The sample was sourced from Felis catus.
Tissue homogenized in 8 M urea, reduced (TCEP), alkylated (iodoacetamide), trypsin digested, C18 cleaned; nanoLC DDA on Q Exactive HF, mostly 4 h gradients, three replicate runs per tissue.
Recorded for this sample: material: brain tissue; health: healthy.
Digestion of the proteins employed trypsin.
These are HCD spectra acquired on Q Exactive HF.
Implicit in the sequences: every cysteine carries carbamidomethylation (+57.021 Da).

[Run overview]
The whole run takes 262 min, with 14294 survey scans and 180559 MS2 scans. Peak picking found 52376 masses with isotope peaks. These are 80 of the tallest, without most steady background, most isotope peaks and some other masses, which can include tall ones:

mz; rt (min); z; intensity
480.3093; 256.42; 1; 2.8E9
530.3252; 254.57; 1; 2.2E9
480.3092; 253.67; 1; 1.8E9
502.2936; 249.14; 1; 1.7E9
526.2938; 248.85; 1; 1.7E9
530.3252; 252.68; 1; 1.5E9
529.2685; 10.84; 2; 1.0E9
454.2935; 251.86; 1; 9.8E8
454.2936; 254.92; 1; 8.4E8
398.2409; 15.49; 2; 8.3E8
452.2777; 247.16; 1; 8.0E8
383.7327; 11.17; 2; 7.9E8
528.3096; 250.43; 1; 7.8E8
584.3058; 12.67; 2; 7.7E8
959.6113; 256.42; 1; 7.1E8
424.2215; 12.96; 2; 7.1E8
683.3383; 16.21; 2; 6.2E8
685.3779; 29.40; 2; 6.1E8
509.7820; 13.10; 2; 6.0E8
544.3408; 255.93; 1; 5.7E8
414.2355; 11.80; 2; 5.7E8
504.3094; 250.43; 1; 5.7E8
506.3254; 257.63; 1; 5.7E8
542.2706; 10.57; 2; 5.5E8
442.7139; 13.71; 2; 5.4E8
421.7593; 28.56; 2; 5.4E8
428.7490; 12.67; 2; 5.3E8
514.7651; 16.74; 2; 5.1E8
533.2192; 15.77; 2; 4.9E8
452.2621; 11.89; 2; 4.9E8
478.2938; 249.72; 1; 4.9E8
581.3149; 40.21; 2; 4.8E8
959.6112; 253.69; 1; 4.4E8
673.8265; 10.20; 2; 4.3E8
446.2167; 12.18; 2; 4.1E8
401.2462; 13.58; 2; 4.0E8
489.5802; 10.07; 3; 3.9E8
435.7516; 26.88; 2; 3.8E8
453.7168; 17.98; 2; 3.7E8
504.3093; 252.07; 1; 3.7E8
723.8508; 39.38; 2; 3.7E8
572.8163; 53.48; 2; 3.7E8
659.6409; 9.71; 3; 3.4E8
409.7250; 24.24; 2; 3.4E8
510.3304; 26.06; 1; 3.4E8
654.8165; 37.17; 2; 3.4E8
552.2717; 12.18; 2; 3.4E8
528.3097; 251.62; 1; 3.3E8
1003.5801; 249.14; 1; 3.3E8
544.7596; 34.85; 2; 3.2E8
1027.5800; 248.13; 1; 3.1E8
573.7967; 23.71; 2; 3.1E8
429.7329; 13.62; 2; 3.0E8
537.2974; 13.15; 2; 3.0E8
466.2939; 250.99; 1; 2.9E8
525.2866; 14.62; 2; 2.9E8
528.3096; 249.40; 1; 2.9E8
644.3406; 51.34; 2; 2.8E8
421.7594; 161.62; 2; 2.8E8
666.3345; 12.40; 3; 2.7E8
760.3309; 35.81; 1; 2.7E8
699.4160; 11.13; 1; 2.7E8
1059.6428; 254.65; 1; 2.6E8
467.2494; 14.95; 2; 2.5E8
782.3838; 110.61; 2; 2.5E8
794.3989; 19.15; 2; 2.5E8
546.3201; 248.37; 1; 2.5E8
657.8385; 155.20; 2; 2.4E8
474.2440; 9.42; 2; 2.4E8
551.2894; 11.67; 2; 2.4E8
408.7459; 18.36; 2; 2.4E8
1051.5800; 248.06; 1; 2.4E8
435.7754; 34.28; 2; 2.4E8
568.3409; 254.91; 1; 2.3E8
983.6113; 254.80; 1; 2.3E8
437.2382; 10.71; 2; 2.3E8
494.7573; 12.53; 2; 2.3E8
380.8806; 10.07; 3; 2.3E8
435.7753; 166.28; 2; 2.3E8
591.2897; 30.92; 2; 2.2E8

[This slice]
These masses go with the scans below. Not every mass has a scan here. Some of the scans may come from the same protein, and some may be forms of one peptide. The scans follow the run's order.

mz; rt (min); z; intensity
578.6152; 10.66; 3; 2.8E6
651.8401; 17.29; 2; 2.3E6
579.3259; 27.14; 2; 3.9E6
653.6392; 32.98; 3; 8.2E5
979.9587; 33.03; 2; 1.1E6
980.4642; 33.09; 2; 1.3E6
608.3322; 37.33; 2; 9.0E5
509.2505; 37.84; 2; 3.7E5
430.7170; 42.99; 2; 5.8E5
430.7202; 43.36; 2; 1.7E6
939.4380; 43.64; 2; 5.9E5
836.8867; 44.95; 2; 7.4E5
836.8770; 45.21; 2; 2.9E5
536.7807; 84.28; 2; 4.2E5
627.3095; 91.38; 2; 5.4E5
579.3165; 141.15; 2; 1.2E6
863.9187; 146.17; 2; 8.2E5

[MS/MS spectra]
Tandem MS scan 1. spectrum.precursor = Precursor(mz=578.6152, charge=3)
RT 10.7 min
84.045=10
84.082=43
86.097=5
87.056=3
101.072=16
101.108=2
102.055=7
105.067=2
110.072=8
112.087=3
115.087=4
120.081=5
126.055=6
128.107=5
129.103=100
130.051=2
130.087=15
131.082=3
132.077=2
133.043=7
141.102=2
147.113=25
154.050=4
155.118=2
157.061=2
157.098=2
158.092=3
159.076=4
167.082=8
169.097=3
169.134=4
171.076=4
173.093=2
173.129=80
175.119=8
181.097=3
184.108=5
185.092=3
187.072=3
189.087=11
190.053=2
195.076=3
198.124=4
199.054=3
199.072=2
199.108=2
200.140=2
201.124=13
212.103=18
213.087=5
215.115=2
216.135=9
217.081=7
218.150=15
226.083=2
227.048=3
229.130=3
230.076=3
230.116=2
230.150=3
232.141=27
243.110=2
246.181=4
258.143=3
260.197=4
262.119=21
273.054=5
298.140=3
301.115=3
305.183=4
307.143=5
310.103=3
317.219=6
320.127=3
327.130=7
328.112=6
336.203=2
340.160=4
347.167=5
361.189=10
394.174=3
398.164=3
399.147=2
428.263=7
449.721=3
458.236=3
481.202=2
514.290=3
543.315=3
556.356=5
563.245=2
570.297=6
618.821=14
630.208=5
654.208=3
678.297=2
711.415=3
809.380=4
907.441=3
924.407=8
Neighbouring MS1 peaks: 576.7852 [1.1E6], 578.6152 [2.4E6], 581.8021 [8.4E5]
Possible sequences:
#1 GTPNQPPNQEDKPGVR	low, 55%
Protein: DUF4592 domain-containing protein (CRACDL, A0ABI7W4E2), if the peptide is right
Fragment matches: 84.082 (immonium K-NH3) | 101.072 (immonium Q) | 618.821 (y11^2) | 84.045 (immonium E-H2O) | 175.119 (y1) | 428.263 (y4) | 102.055 (immonium E) | 570.297 (y10^2) | 556.356 (y5) | 159.076 (b2) | 158.092 (y1-NH3) | 87.056 (immonium N) | 131.082 (a2) | 112.087 (immonium R-NH3) | 481.202 (b5-NH3) | 101.108 (immonium K)

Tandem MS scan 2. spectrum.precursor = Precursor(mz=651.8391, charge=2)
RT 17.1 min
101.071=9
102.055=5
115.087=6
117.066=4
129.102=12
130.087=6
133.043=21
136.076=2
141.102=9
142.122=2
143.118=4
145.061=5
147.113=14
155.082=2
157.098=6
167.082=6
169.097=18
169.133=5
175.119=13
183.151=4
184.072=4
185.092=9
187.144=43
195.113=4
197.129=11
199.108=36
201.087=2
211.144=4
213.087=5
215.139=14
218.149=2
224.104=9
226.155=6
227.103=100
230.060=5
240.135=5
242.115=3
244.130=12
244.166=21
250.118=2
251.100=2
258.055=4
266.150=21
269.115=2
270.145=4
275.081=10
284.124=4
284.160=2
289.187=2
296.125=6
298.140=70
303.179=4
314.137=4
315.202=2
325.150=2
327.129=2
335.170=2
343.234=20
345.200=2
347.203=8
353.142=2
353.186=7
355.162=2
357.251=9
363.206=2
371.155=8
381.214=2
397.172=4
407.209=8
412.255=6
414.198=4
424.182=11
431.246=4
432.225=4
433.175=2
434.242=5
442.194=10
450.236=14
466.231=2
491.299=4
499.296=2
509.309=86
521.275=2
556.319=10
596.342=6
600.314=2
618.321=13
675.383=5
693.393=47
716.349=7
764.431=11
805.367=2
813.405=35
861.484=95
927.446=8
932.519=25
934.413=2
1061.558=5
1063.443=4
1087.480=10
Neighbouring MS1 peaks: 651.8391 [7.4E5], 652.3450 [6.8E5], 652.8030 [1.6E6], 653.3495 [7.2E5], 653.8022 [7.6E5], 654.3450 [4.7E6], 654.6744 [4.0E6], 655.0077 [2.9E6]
Possible sequences:
#1 GSPEAPAPSPPAPK	very high, 99%
Protein: DUF4592 domain-containing protein (CRACDL, A0ABI7W4E2)
Fragment matches: 861.484 (y9) | 509.309 (y5) | 298.140 (int(PEA)) | 693.393 (y7) | 932.519 (y10) | 244.166 (y2) | 266.150 (int(PAP)) | 147.113 (y1) | 450.236 (int(PAPSP)) | 129.102 (y1-H2O) | 424.182 (b5-H2O) | 764.431 (y8) | 442.194 (b5) | 224.104 (b3-H2O) | 347.203 (y7^2) | 371.155 (b4) | 130.087 (y1-NH3) | 296.125 (int(SPE-H2O)) | 596.342 (y6) | 226.155 (y2-H2O) | 412.255 (y4) | 1061.558 (y11) | 102.055 (immonium E) | 675.383 (y7-H2O) | 145.061 (b2) | 240.135 (int(APA)) | 117.066 (a2) | 314.137 (int(SPE)) | 414.198 (a5) | 431.246 (y9^2) | 242.115 (b3) | 466.231 (int(PEAPA)) | 363.206 (int(PPAP)) | 315.202 (y3)

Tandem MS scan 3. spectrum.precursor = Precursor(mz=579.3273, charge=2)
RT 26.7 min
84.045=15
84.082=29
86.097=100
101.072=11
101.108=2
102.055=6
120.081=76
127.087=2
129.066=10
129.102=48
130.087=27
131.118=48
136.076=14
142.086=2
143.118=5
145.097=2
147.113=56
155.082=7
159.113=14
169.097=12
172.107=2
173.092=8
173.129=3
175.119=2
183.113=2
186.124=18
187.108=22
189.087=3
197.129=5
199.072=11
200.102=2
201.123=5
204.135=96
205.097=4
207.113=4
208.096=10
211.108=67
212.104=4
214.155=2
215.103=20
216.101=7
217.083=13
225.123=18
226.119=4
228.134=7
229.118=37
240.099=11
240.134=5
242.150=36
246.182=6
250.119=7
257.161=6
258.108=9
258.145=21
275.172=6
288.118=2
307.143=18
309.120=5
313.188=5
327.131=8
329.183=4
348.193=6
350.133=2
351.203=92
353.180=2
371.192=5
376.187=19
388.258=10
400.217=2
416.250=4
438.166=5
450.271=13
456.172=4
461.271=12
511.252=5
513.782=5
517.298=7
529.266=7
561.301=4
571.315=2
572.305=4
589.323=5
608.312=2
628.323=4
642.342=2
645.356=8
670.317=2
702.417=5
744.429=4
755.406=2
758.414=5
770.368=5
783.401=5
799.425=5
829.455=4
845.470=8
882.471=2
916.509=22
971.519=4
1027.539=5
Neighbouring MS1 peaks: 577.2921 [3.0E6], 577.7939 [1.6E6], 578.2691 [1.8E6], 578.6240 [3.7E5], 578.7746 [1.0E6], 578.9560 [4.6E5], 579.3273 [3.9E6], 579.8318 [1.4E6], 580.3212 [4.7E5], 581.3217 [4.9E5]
Possible sequences:
#1 LQATVQELQK	high, 90%
Protein: Coronin (CORO1A, A0ABI7ZW80)
Fragment matches: 86.097 (immonium L/I) | 147.113 (y1) | 129.102 (y1-H2O) | 242.150 (b2) | 84.082 (immonium K-NH3) | 130.087 (y1-NH3) | 916.509 (y8) | 258.145 (y2-NH3) | 225.123 (b2-NH3) | 84.045 (immonium E-H2O) | 101.072 (immonium Q) | 388.258 (y3) | 645.356 (y5) | 845.470 (y7) | 517.298 (y4) | 275.172 (y2) | 102.055 (immonium E) | 257.161 (y2-H2O) | 313.188 (b3) | 371.192 (int(QEL)) | 513.782 (y9-H2O^2) | 1027.539 (y9-NH3) | 744.429 (y6) | 214.155 (a2) | 353.180 (int(QEL-H2O)) | 101.108 (immonium K)
Looks chimeric with: SVAAATASLGGPR, 2+, precursor 579.32. Ions: 175.119 (y1) | 187.108 (b2) | 329.183 (b4) | 400.217 (b5) | 572.305 (b7) | 758.414 (y8) | 829.455 (y9)

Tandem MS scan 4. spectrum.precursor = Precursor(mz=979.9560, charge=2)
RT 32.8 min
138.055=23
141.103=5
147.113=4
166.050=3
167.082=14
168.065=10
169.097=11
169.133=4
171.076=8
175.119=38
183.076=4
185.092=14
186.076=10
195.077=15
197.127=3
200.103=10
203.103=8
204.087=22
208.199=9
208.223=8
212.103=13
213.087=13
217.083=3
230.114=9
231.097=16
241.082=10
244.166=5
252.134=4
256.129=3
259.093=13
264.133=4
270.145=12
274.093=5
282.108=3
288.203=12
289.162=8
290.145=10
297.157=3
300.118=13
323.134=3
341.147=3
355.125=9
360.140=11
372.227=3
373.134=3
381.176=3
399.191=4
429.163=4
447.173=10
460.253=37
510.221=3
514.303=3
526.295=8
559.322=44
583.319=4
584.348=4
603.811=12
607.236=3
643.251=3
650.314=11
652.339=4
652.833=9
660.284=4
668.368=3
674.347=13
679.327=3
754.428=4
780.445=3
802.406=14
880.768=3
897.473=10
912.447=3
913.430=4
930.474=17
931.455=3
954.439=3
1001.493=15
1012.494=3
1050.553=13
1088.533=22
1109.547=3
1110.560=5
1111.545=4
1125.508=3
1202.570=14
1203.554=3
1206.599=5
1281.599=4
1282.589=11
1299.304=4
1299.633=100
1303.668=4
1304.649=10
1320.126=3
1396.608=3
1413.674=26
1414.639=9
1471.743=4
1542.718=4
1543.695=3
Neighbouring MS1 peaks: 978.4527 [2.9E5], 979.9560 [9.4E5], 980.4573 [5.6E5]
Possible sequences:
#1 VSTEENPNSAQQDVGLDR	very high, 99%
Protein: DUF4592 domain-containing protein (CRACDL, A0ABI7W4E2)
Fragment matches: 1299.633 (y12) | 559.322 (y5) | 175.119 (y1) | 460.253 (y4) | 1413.674 (y13) | 1088.533 (y10) | 930.474 (y8) | 231.097 (int(TE)) | 1001.493 (y9) | 802.406 (y7) | 1202.570 (y11) | 213.087 (int(TE-H2O)) | 674.347 (y6) | 212.103 (int(NP)) | 259.093 (int(EE)) | 270.145 (b3-H2O) | 1282.589 (y12-NH3) | 360.140 (int(TEE)) | 169.097 (b2-H2O) | 650.314 (y12^2) | 447.173 (int(STEE)) | 241.082 (int(EE-H2O)) | 290.145 (y2) | 200.103 (int(AQ)) | 355.125 (int(EEN-H2O)) | 203.103 (int(TE-CO)) | 1542.718 (y14) | 913.430 (y8-NH3) | 660.284 (b6) | 399.191 (b4-H2O) | 373.134 (int(EEN)) | 323.134 (int(ENP-H2O)) | 341.147 (int(ENP)) | 912.447 (y8-H2O) | 643.251 (b6-NH3)

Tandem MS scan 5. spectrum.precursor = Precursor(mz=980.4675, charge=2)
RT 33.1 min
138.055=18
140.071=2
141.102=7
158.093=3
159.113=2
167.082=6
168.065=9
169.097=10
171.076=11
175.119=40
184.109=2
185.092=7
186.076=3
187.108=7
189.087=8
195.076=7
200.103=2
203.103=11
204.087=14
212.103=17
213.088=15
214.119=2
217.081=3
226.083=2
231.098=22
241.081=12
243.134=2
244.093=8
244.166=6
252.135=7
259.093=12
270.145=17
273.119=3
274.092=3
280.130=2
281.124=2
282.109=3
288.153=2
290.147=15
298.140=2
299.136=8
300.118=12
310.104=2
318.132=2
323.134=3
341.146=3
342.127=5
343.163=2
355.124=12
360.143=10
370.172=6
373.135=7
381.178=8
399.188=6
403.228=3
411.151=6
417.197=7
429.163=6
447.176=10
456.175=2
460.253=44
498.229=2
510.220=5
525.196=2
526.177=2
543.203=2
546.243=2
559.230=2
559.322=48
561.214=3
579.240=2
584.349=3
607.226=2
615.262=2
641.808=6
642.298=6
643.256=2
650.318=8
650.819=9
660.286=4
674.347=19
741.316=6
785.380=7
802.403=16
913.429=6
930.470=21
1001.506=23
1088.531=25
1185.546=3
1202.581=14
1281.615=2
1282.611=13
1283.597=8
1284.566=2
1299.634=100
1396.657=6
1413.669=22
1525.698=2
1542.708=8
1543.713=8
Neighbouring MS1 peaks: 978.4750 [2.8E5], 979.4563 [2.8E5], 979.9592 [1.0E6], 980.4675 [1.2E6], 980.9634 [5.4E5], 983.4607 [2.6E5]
Possible sequences:
#1 VSTEENPNSAQQDVGLDR isolated at M+1	very high, 99%
Protein: DUF4592 domain-containing protein (CRACDL, A0ABI7W4E2)
Fragment matches: 1299.634 (y12) | 559.322 (y5) | 460.253 (y4) | 175.119 (y1) | 1088.531 (y10) | 1001.506 (y9) | 231.098 (int(TE)) | 1413.669 (y13) | 930.470 (y8) | 674.347 (y6) | 212.103 (int(NP)) | 270.145 (b3-H2O) | 802.403 (y7) | 213.088 (int(TE-H2O)) | 290.147 (y2) | 1202.581 (y11) | 1282.611 (y12-NH3) | 300.118 (int(STE-H2O)) | 355.124 (int(EEN-H2O)) | 259.093 (int(EE)) | 241.081 (int(EE-H2O)) | 203.103 (int(TE-CO)) | 171.076 (int(ST-H2O)) | 447.176 (int(STEE)) | 169.097 (b2-H2O) | 360.143 (int(TEE)) | 650.819 (y12^2 M+1) | 1543.713 (y14 M+1) | 244.093 (int(EN)) | 650.318 (y12^2) | 299.136 (int(PNS)) | 1542.708 (y14) | 189.087 (int(ST)) | 373.135 (int(EEN)) | 785.380 (y7-NH3) | 417.197 (b4) | 187.108 (b2) | 913.429 (y8-NH3) | 1396.657 (y13-NH3) | 399.188 (b4-H2O) | 641.808 (y12-NH3^2) | 370.172 (int(PNSA)) | 342.127 (int(TEE-H2O)) | 660.286 (b6) | 323.134 (int(ENP-H2O)) | 403.228 (y3) | 1185.546 (y11-NH3) | 341.146 (int(ENP)) | 158.093 (y1-NH3) | 273.119 (y2-NH3) | 281.124 (int(PNS-H2O)) | 226.083 (int(EN-H2O)) | 498.229 (int(PNSAQ)) | 1525.698 (y14-NH3) | 1281.615 (y12-H2O) | 200.103 (int(AQ)) | 643.256 (b6-NH3) | 343.163 (int(QDV)) | 546.243 (b5) | 288.153 (b3) | 184.109 (int(NP-CO)) | 318.132 (int(STE)) | 159.113 (a2)

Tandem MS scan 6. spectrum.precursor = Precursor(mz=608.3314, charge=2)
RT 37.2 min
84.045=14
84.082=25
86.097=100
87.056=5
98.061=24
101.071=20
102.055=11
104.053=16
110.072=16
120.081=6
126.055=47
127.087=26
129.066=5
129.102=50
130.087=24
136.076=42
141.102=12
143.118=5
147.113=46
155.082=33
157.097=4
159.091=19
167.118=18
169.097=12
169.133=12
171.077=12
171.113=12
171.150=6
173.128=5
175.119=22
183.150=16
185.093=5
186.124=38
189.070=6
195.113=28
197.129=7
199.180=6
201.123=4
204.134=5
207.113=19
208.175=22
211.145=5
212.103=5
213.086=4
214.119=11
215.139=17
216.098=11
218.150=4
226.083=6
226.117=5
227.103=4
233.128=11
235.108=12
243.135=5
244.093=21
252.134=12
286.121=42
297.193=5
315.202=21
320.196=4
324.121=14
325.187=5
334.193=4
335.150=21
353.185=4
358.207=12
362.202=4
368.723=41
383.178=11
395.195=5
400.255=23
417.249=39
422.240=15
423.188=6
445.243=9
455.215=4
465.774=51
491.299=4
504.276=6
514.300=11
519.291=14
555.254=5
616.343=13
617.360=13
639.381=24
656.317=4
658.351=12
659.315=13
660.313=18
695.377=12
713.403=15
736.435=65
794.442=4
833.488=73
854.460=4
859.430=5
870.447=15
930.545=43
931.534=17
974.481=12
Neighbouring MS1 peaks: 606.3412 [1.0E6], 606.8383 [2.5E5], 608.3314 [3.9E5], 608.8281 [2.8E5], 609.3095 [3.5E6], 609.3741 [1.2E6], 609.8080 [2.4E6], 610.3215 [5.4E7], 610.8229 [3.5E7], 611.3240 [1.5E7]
Possible sequences:
#1 MGPPPPPGGLPAK	very high, 99%
Protein: DUF4592 domain-containing protein (CRACDL, A0ABI7W4E2)
Fragment matches: 86.097 (immonium L/I) | 833.488 (y9) | 736.435 (y8) | 465.774 (y10^2) | 129.102 (y1-H2O) | 147.113 (y1) | 930.545 (y10) | 286.121 (b3) | 368.723 (y8^2) | 417.249 (y9^2) | 84.082 (immonium K-NH3) | 639.381 (y7) | 130.087 (y1-NH3) | 315.202 (y3) | 104.053 (immonium M) | 422.240 (int(PPGGL)) | 519.291 (int(PPPGGL)) | 252.134 (int(GPP)) | 514.300 (y11^2) | 383.178 (b4) | 189.070 (b2) | 325.187 (int(PGGL)) | 297.193 (y3-H2O) | 212.103 (int(PGG)) | 320.196 (y7^2) | 218.150 (y2) | 656.317 (b7-H2O) | 201.123 (y2-NH3)

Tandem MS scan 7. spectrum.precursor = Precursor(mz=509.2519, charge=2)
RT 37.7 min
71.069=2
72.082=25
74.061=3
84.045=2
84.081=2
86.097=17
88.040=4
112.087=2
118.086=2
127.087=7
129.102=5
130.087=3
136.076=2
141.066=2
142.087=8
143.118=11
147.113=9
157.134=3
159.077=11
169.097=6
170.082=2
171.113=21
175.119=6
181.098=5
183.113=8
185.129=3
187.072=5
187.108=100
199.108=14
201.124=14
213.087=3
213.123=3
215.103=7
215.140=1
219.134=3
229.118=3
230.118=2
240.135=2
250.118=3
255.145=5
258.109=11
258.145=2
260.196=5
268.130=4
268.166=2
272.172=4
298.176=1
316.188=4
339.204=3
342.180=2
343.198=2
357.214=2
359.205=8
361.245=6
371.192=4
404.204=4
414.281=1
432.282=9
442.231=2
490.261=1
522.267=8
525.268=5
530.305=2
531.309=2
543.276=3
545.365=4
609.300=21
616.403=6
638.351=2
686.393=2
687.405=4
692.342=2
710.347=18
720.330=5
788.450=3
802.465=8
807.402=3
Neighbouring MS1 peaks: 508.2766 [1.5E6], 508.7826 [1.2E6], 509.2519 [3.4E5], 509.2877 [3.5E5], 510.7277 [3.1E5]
Possible sequences:
#1 [Gln->pyro-Glu]-QVPTSYSPR	very high, 99%
Protein: Immunoglobulin binding protein 1 (IGBP1, A0ABI7WS24)
Fragment matches: 72.082 (immonium V) | 609.300 (y5) | 710.347 (y6) | 183.113 (a2) | 359.205 (y3) | 522.267 (y4) | 175.119 (y1) | 255.145 (y2-NH3) | 272.172 (y2) | 404.204 (y7^2) | 807.402 (y7) | 74.061 (immonium T) | 136.076 (immonium Y) | 84.045 (a1) | 692.342 (y6-H2O) | 342.180 (y3-NH3) | 112.087 (immonium R-NH3) | 298.176 (int(VPT))

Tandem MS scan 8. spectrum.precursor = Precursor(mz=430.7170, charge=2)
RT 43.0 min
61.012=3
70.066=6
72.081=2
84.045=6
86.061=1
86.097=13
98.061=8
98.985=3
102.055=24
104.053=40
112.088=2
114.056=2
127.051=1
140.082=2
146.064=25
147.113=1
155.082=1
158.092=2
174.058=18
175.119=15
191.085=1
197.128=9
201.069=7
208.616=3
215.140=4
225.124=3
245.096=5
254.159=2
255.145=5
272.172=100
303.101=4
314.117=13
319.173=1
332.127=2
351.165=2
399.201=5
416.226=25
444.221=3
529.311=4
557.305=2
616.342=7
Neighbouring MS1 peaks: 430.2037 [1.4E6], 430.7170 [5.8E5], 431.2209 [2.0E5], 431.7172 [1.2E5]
Possible sequences:
#1 [Acetyl]-AMSLPGSR	very high, 99%
Protein: Syntaphilin (SNPH, A0ABI8AFP0)
Fragment matches: 104.053 (immonium M) | 416.226 (y4) | 175.119 (y1) | 86.097 (immonium L/I) | 314.117 (b3-H2O) | 616.342 (y6) | 70.066 (immonium P) | 399.201 (y4-NH3) | 245.096 (b2) | 529.311 (y5) | 208.616 (y4^2) | 158.092 (y1-NH3) | 114.056 (b1) | 332.127 (b3) | 112.088 (immonium R-NH3) | 319.173 (y3) | 86.061 (a1)

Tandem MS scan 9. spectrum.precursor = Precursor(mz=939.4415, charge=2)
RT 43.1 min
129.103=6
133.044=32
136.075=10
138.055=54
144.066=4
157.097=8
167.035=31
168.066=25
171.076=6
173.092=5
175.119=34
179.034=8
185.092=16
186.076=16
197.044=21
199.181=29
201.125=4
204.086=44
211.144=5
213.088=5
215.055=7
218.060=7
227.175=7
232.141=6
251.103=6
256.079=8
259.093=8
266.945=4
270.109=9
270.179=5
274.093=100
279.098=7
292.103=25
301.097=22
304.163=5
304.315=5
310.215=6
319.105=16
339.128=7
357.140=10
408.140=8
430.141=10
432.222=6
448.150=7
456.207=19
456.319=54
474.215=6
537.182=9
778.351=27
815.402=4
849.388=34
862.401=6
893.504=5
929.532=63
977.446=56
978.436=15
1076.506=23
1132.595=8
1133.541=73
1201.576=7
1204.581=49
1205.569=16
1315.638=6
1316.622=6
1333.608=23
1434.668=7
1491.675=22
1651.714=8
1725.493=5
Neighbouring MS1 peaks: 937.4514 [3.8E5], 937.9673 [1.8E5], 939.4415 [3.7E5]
Possible sequences:
#1 LLCGTEAGVQASCVQER	very high, 99%
Protein: Syntaphilin (SNPH, A0ABI8AFP0)
Fragment matches: 1133.541 (y10) | 977.446 (y8) | 1204.581 (y11) | 175.119 (y1) | 849.388 (y7) | 133.044 (immonium C(cam)) | 199.181 (a2) | 778.351 (y6) | 1076.506 (y9) | 1333.608 (y12) | 1491.675 (y14) | 301.097 (int(CGT-H2O)) | 319.105 (int(CGT)) | 1651.714 (y15) | 1434.668 (y13) | 227.175 (b2) | 448.150 (int(CGTE)) | 432.222 (y3) | 304.163 (y2)

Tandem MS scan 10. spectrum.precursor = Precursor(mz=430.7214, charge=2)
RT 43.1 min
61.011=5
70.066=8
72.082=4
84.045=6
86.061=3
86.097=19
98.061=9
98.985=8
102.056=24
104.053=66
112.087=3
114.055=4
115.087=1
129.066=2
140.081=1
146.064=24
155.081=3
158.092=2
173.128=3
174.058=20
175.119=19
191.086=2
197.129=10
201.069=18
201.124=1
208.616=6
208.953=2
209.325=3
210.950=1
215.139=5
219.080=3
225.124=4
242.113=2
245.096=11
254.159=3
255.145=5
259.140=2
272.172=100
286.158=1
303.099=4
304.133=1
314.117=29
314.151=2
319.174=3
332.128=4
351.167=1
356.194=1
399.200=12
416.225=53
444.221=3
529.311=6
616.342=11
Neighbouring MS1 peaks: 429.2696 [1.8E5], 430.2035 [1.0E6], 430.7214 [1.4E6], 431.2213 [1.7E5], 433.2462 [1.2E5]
Same precursor as scan 8 and at about the same time. Recurring here: scan 8's b2, b3, y1, y3, y4, y4^2, y5 and y6.
Possible sequences:
#1 [Acetyl]-AMSLPGSR	very high, 99%
Protein: Syntaphilin (SNPH, A0ABI8AFP0)
Fragment matches: 104.053 (immonium M) | 416.225 (y4) | 314.117 (b3-H2O) | 86.097 (immonium L/I) | 175.119 (y1) | 201.069 (int(MS-H2O)) | 399.200 (y4-NH3) | 616.342 (y6) | 245.096 (b2) | 70.066 (immonium P) | 208.616 (y4^2) | 529.311 (y5) | 332.128 (b3) | 114.055 (b1) | 86.061 (a1) | 112.087 (immonium R-NH3) | 219.080 (int(MS)) | 173.128 (int(SL-CO)) | 155.081 (int(PG)) | 319.174 (y3) | 158.092 (y1-NH3) | 242.113 (int(PGS)) | 191.086 (int(MS-CO)) | 201.124 (int(SL)) | 304.133 (a3)

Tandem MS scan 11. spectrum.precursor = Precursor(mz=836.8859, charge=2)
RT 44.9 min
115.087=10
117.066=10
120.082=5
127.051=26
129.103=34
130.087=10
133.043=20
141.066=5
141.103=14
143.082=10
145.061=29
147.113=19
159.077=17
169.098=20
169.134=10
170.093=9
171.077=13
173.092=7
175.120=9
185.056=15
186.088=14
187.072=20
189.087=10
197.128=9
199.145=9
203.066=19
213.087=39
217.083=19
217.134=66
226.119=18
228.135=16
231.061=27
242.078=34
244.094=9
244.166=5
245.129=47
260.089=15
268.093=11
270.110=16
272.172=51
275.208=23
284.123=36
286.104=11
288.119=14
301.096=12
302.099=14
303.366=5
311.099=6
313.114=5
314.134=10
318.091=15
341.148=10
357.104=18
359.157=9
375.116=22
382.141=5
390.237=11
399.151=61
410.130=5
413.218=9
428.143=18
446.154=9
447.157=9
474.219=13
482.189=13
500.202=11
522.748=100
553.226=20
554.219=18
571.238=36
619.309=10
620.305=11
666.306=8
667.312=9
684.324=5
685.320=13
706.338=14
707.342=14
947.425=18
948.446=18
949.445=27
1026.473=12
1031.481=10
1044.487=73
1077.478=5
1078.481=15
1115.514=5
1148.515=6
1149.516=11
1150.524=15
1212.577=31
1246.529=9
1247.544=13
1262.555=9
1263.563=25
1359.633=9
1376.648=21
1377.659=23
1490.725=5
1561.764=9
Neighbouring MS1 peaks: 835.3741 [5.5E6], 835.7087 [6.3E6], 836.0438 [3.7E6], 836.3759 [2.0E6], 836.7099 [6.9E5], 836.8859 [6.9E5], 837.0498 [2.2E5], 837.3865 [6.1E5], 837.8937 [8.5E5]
Possible sequences:
#1 SEPFPAPPEDDTATAK	very high, 99%
Protein: Katanin p80 WD40 repeat-containing subunit B1 (KATNB1, A0ABI7W050)
Fragment matches: 522.748 (y10^2) | 1044.487 (y10) | 129.103 (y1-H2O) | 1212.577 (y12) | 217.083 (b2) | 147.113 (y1) | 947.425 (y9) | 474.219 (y9^2) | 1026.473 (y10-H2O) | 390.237 (y4) | 189.087 (a2) | 130.087 (y1-NH3) | 314.134 (b3) | 1359.633 (y13) | 120.082 (immonium F) | 1115.514 (y11)

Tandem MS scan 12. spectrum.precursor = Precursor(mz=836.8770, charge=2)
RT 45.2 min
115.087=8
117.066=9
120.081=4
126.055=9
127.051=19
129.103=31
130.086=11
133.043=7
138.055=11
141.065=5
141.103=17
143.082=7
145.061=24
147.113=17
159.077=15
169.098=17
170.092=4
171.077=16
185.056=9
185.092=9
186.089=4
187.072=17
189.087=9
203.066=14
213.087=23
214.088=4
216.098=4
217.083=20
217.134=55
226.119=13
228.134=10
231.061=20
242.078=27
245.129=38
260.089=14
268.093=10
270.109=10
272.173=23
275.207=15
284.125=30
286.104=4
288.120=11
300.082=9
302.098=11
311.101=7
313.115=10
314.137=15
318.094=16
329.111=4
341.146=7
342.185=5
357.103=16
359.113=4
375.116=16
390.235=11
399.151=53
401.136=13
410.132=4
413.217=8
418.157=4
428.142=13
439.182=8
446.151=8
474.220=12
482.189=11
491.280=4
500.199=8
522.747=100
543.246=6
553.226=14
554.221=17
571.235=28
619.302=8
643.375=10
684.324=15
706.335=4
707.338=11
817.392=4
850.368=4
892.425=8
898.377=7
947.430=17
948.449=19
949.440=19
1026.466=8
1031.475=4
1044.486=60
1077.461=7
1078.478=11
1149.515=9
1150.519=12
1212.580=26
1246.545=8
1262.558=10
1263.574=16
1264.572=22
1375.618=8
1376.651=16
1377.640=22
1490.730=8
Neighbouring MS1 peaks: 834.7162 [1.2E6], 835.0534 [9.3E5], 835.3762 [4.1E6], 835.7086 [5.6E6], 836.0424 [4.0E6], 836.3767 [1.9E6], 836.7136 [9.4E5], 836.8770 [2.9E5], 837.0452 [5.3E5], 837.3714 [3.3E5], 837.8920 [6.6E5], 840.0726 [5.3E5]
Same precursor as scan 11 and at about the same time. Recurring here: scan 11's b3, y1, y4, y9, y9^2, y10, y10^2 and y12.
Possible sequences:
#1 SEPFPAPPEDDTATAK	high, 90%
Protein: Katanin p80 WD40 repeat-containing subunit B1 (KATNB1, A0ABI7W050)
Fragment matches: 522.747 (y10^2) | 1044.486 (y10) | 129.103 (y1-H2O) | 1212.580 (y12) | 217.083 (b2) | 147.113 (y1) | 947.430 (y9) | 314.137 (b3) | 474.220 (y9^2) | 288.120 (int(DTA)) | 390.235 (y4) | 130.086 (y1-NH3) | 270.109 (int(DTA-H2O)) | 189.087 (a2) | 439.182 (int(PPED)) | 413.217 (int(PFPA)) | 1026.466 (y10-H2O) | 342.185 (int(PFP)) | 120.081 (immonium F) | 491.280 (y5)

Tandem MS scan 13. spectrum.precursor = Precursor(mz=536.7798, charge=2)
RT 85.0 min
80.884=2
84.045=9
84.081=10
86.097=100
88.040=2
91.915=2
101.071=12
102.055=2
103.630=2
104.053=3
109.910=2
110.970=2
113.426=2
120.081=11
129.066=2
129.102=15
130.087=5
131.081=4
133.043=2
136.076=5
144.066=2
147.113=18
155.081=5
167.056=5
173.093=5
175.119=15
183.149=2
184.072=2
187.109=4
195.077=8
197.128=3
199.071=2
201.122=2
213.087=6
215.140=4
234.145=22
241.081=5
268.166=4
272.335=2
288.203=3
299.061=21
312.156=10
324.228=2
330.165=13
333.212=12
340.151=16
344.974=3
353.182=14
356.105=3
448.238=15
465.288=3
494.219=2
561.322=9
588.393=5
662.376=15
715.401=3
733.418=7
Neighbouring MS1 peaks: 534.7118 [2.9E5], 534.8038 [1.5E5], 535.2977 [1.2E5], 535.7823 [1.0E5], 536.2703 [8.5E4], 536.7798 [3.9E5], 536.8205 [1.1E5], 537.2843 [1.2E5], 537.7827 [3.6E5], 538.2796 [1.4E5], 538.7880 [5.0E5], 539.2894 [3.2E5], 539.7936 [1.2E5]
Possible sequences:
#1 [Gln->pyro-Glu]-QDLATLDVSK	very high, 99%
Protein: protein-synthesizing GTPase (EIF2S3, A0ABI7Y8D6)
Fragment matches: 86.097 (immonium L/I) | 234.145 (y2) | 147.113 (y1) | 340.151 (b3) | 129.102 (y1-H2O) | 662.376 (y6) | 448.238 (y4) | 330.165 (int(TLD)) | 333.212 (y3) | 101.071 (immonium Q) | 312.156 (a3) | 84.081 (immonium K-NH3) | 561.322 (y5) | 84.045 (a1) | 733.418 (y7) | 130.087 (y1-NH3) | 155.081 (int(AT-H2O)) | 173.093 (int(AT)) | 215.140 (int(TL)) | 187.109 (int(VS)) | 715.401 (y7-H2O) | 197.128 (int(TL-H2O)) | 494.219 (b5-H2O) | 88.040 (immonium D) | 199.071 (a2)

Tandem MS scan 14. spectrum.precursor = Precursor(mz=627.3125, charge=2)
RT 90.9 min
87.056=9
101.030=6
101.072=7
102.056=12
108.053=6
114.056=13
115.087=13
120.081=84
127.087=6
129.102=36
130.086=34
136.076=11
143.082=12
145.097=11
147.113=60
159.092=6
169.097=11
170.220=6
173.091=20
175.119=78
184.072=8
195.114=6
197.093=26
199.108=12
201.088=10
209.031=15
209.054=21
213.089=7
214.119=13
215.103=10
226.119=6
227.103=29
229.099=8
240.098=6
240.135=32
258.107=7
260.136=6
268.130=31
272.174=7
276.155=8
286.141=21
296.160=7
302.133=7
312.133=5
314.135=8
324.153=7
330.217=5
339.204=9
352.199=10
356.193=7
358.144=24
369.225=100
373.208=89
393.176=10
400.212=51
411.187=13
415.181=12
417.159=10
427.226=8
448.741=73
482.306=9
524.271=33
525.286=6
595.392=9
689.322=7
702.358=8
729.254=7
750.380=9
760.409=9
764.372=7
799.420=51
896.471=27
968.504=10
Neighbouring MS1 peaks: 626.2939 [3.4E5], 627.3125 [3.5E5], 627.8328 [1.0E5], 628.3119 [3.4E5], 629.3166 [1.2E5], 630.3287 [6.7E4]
Possible sequences:
#1 [Acetyl]-ATAEDELLPPR	high, 90%
Protein: Immunoglobulin binding protein 1 (IGBP1, A0ABI7WS24)
Fragment matches: 369.225 (y3) | 175.119 (y1) | 268.130 (b3-H2O) | 197.093 (b2-H2O) | 286.141 (b3) | 114.056 (b1) | 102.056 (immonium E) | 415.181 (b4) | 417.159 (int(TAED)) | 215.103 (b2) | 352.199 (y3-NH3) | 968.504 (y8) | 482.306 (y4) | 595.392 (y5) | 272.174 (y2) | 302.133 (int(TAE))

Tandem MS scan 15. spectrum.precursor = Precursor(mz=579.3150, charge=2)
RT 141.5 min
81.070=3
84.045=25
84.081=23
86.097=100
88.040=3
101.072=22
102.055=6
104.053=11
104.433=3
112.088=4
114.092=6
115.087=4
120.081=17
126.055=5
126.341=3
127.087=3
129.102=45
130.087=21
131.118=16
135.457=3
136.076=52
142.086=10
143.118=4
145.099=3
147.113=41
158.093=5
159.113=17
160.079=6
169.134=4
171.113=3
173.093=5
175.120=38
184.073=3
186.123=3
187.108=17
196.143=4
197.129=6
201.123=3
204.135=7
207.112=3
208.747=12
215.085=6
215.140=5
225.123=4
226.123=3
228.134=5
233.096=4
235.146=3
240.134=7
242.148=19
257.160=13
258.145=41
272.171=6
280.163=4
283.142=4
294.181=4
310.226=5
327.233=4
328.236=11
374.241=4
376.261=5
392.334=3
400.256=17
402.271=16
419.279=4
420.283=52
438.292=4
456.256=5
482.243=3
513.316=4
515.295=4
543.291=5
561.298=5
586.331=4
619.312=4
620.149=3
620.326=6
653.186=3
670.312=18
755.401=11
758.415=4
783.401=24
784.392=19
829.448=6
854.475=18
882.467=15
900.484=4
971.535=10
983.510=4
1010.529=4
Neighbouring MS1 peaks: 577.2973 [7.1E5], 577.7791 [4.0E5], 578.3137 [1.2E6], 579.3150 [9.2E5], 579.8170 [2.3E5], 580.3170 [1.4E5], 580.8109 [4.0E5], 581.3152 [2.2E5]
Possible sequences:
#1 SVAAATASLGGPR	very high, 98%
Protein: Transmembrane protein 9 (TMEM9, A0ABI7W626)
Fragment matches: 86.097 (immonium L/I) | 258.145 (b3) | 175.120 (y1) | 242.148 (int(VAA)) | 187.108 (b2) | 159.113 (a2) | 882.467 (y10-H2O) | 971.535 (y11) | 240.134 (b3-H2O) | 829.448 (b10) | 272.171 (y2) | 158.093 (y1-NH3) | 228.134 (int(LGG)) | 112.088 (immonium R-NH3) | 758.415 (y8) | 900.484 (y10) | 586.331 (y6) | 983.510 (b12)

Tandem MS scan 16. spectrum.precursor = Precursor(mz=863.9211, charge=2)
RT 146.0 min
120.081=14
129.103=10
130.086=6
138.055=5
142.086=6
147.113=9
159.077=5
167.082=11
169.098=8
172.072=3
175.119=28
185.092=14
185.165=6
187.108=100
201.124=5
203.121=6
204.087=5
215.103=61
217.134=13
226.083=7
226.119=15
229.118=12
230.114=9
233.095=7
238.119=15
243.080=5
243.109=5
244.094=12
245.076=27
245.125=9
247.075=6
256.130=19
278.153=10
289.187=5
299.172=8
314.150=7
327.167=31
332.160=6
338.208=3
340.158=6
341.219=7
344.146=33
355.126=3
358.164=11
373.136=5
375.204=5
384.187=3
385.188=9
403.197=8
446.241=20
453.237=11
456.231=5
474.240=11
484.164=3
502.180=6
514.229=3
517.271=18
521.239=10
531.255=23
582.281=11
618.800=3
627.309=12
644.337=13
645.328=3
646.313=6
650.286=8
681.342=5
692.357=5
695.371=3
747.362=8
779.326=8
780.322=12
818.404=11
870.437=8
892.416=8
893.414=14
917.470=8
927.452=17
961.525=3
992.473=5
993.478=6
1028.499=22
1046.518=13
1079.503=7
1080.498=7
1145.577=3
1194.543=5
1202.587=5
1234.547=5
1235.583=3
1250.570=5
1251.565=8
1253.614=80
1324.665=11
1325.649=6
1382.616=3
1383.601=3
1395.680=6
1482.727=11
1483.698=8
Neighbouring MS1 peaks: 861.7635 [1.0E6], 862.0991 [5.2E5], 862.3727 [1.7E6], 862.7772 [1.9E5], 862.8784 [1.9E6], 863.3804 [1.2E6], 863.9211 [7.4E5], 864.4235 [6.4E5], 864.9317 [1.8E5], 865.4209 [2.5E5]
Possible sequences:
#1 [Gln->pyro-Glu]-QLLDEVEVATEPTGSR	very high, 99%
Protein: Immunoglobulin binding protein 1 (IGBP1, A0ABI7WS24)
Fragment matches: 175.119 (y1) | 1028.499 (y10-H2O) | 517.271 (y5) | 1046.518 (y10) | 818.404 (y8) | 582.281 (b5) | 453.237 (b4) | 245.125 (y2-NH3) | 917.470 (y9) | 892.416 (b8-NH3) | 747.362 (y7) | 403.197 (y4-NH3) | 646.313 (y6) | 681.342 (b6) | 1145.577 (y11) | 338.208 (b3)
Looks chimeric with: DVEMGNSVIEENEMK, 2+, precursor 862.37. Ions: 147.113 (y1) | 215.103 (b2) | 278.153 (y2) | 344.146 (b3) | 521.239 (y4) | 650.286 (y5) | 779.326 (y6)

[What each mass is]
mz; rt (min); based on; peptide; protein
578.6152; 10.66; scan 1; GTPNQPPNQEDKPGVR (uncertain); CRACDL, if the peptide is right
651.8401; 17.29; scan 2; GSPEAPAPSPPAPK; CRACDL
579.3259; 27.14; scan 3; LQATVQELQK; CORO1A
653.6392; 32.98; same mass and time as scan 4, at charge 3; VSTEENPNSAQQDVGLDR; CRACDL
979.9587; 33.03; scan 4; VSTEENPNSAQQDVGLDR; CRACDL
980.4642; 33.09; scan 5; VSTEENPNSAQQDVGLDR isolated at M+1; CRACDL
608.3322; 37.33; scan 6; MGPPPPPGGLPAK; CRACDL
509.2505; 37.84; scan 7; [Gln->pyro-Glu]-QVPTSYSPR; IGBP1
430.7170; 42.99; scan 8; [Acetyl]-AMSLPGSR; SNPH
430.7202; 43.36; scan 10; [Acetyl]-AMSLPGSR; SNPH
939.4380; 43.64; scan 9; LLCGTEAGVQASCVQER; SNPH
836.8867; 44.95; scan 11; SEPFPAPPEDDTATAK; KATNB1
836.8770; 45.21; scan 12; SEPFPAPPEDDTATAK; KATNB1
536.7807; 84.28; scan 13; [Gln->pyro-Glu]-QDLATLDVSK; EIF2S3
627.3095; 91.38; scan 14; [Acetyl]-ATAEDELLPPR; IGBP1
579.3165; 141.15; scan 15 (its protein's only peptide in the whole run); SVAAATASLGGPR; TMEM9 (rests on one peptide)
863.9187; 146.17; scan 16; [Gln->pyro-Glu]-QLLDEVEVATEPTGSR; IGBP1

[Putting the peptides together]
- Scans 2, 4, 5 and 6: 3 peptides of DUF4592 domain-containing protein (CRACDL, A0ABI7W4E2). These scans cover residues 134-146, 282-299 and 465-478 of its 927 residues. Scan 1 may belong here too.
- Scans 7, 14 and 16: 3 peptides of Immunoglobulin binding protein 1 (IGBP1, A0ABI7WS24). These scans cover residues 2-12, 22-37 and 227-235 of its 339 residues.
- Scans 8, 9 and 10: 2 peptides of Syntaphilin (SNPH, A0ABI8AFP0). These scans cover residues 46-53 and 373-389 of its 569 residues.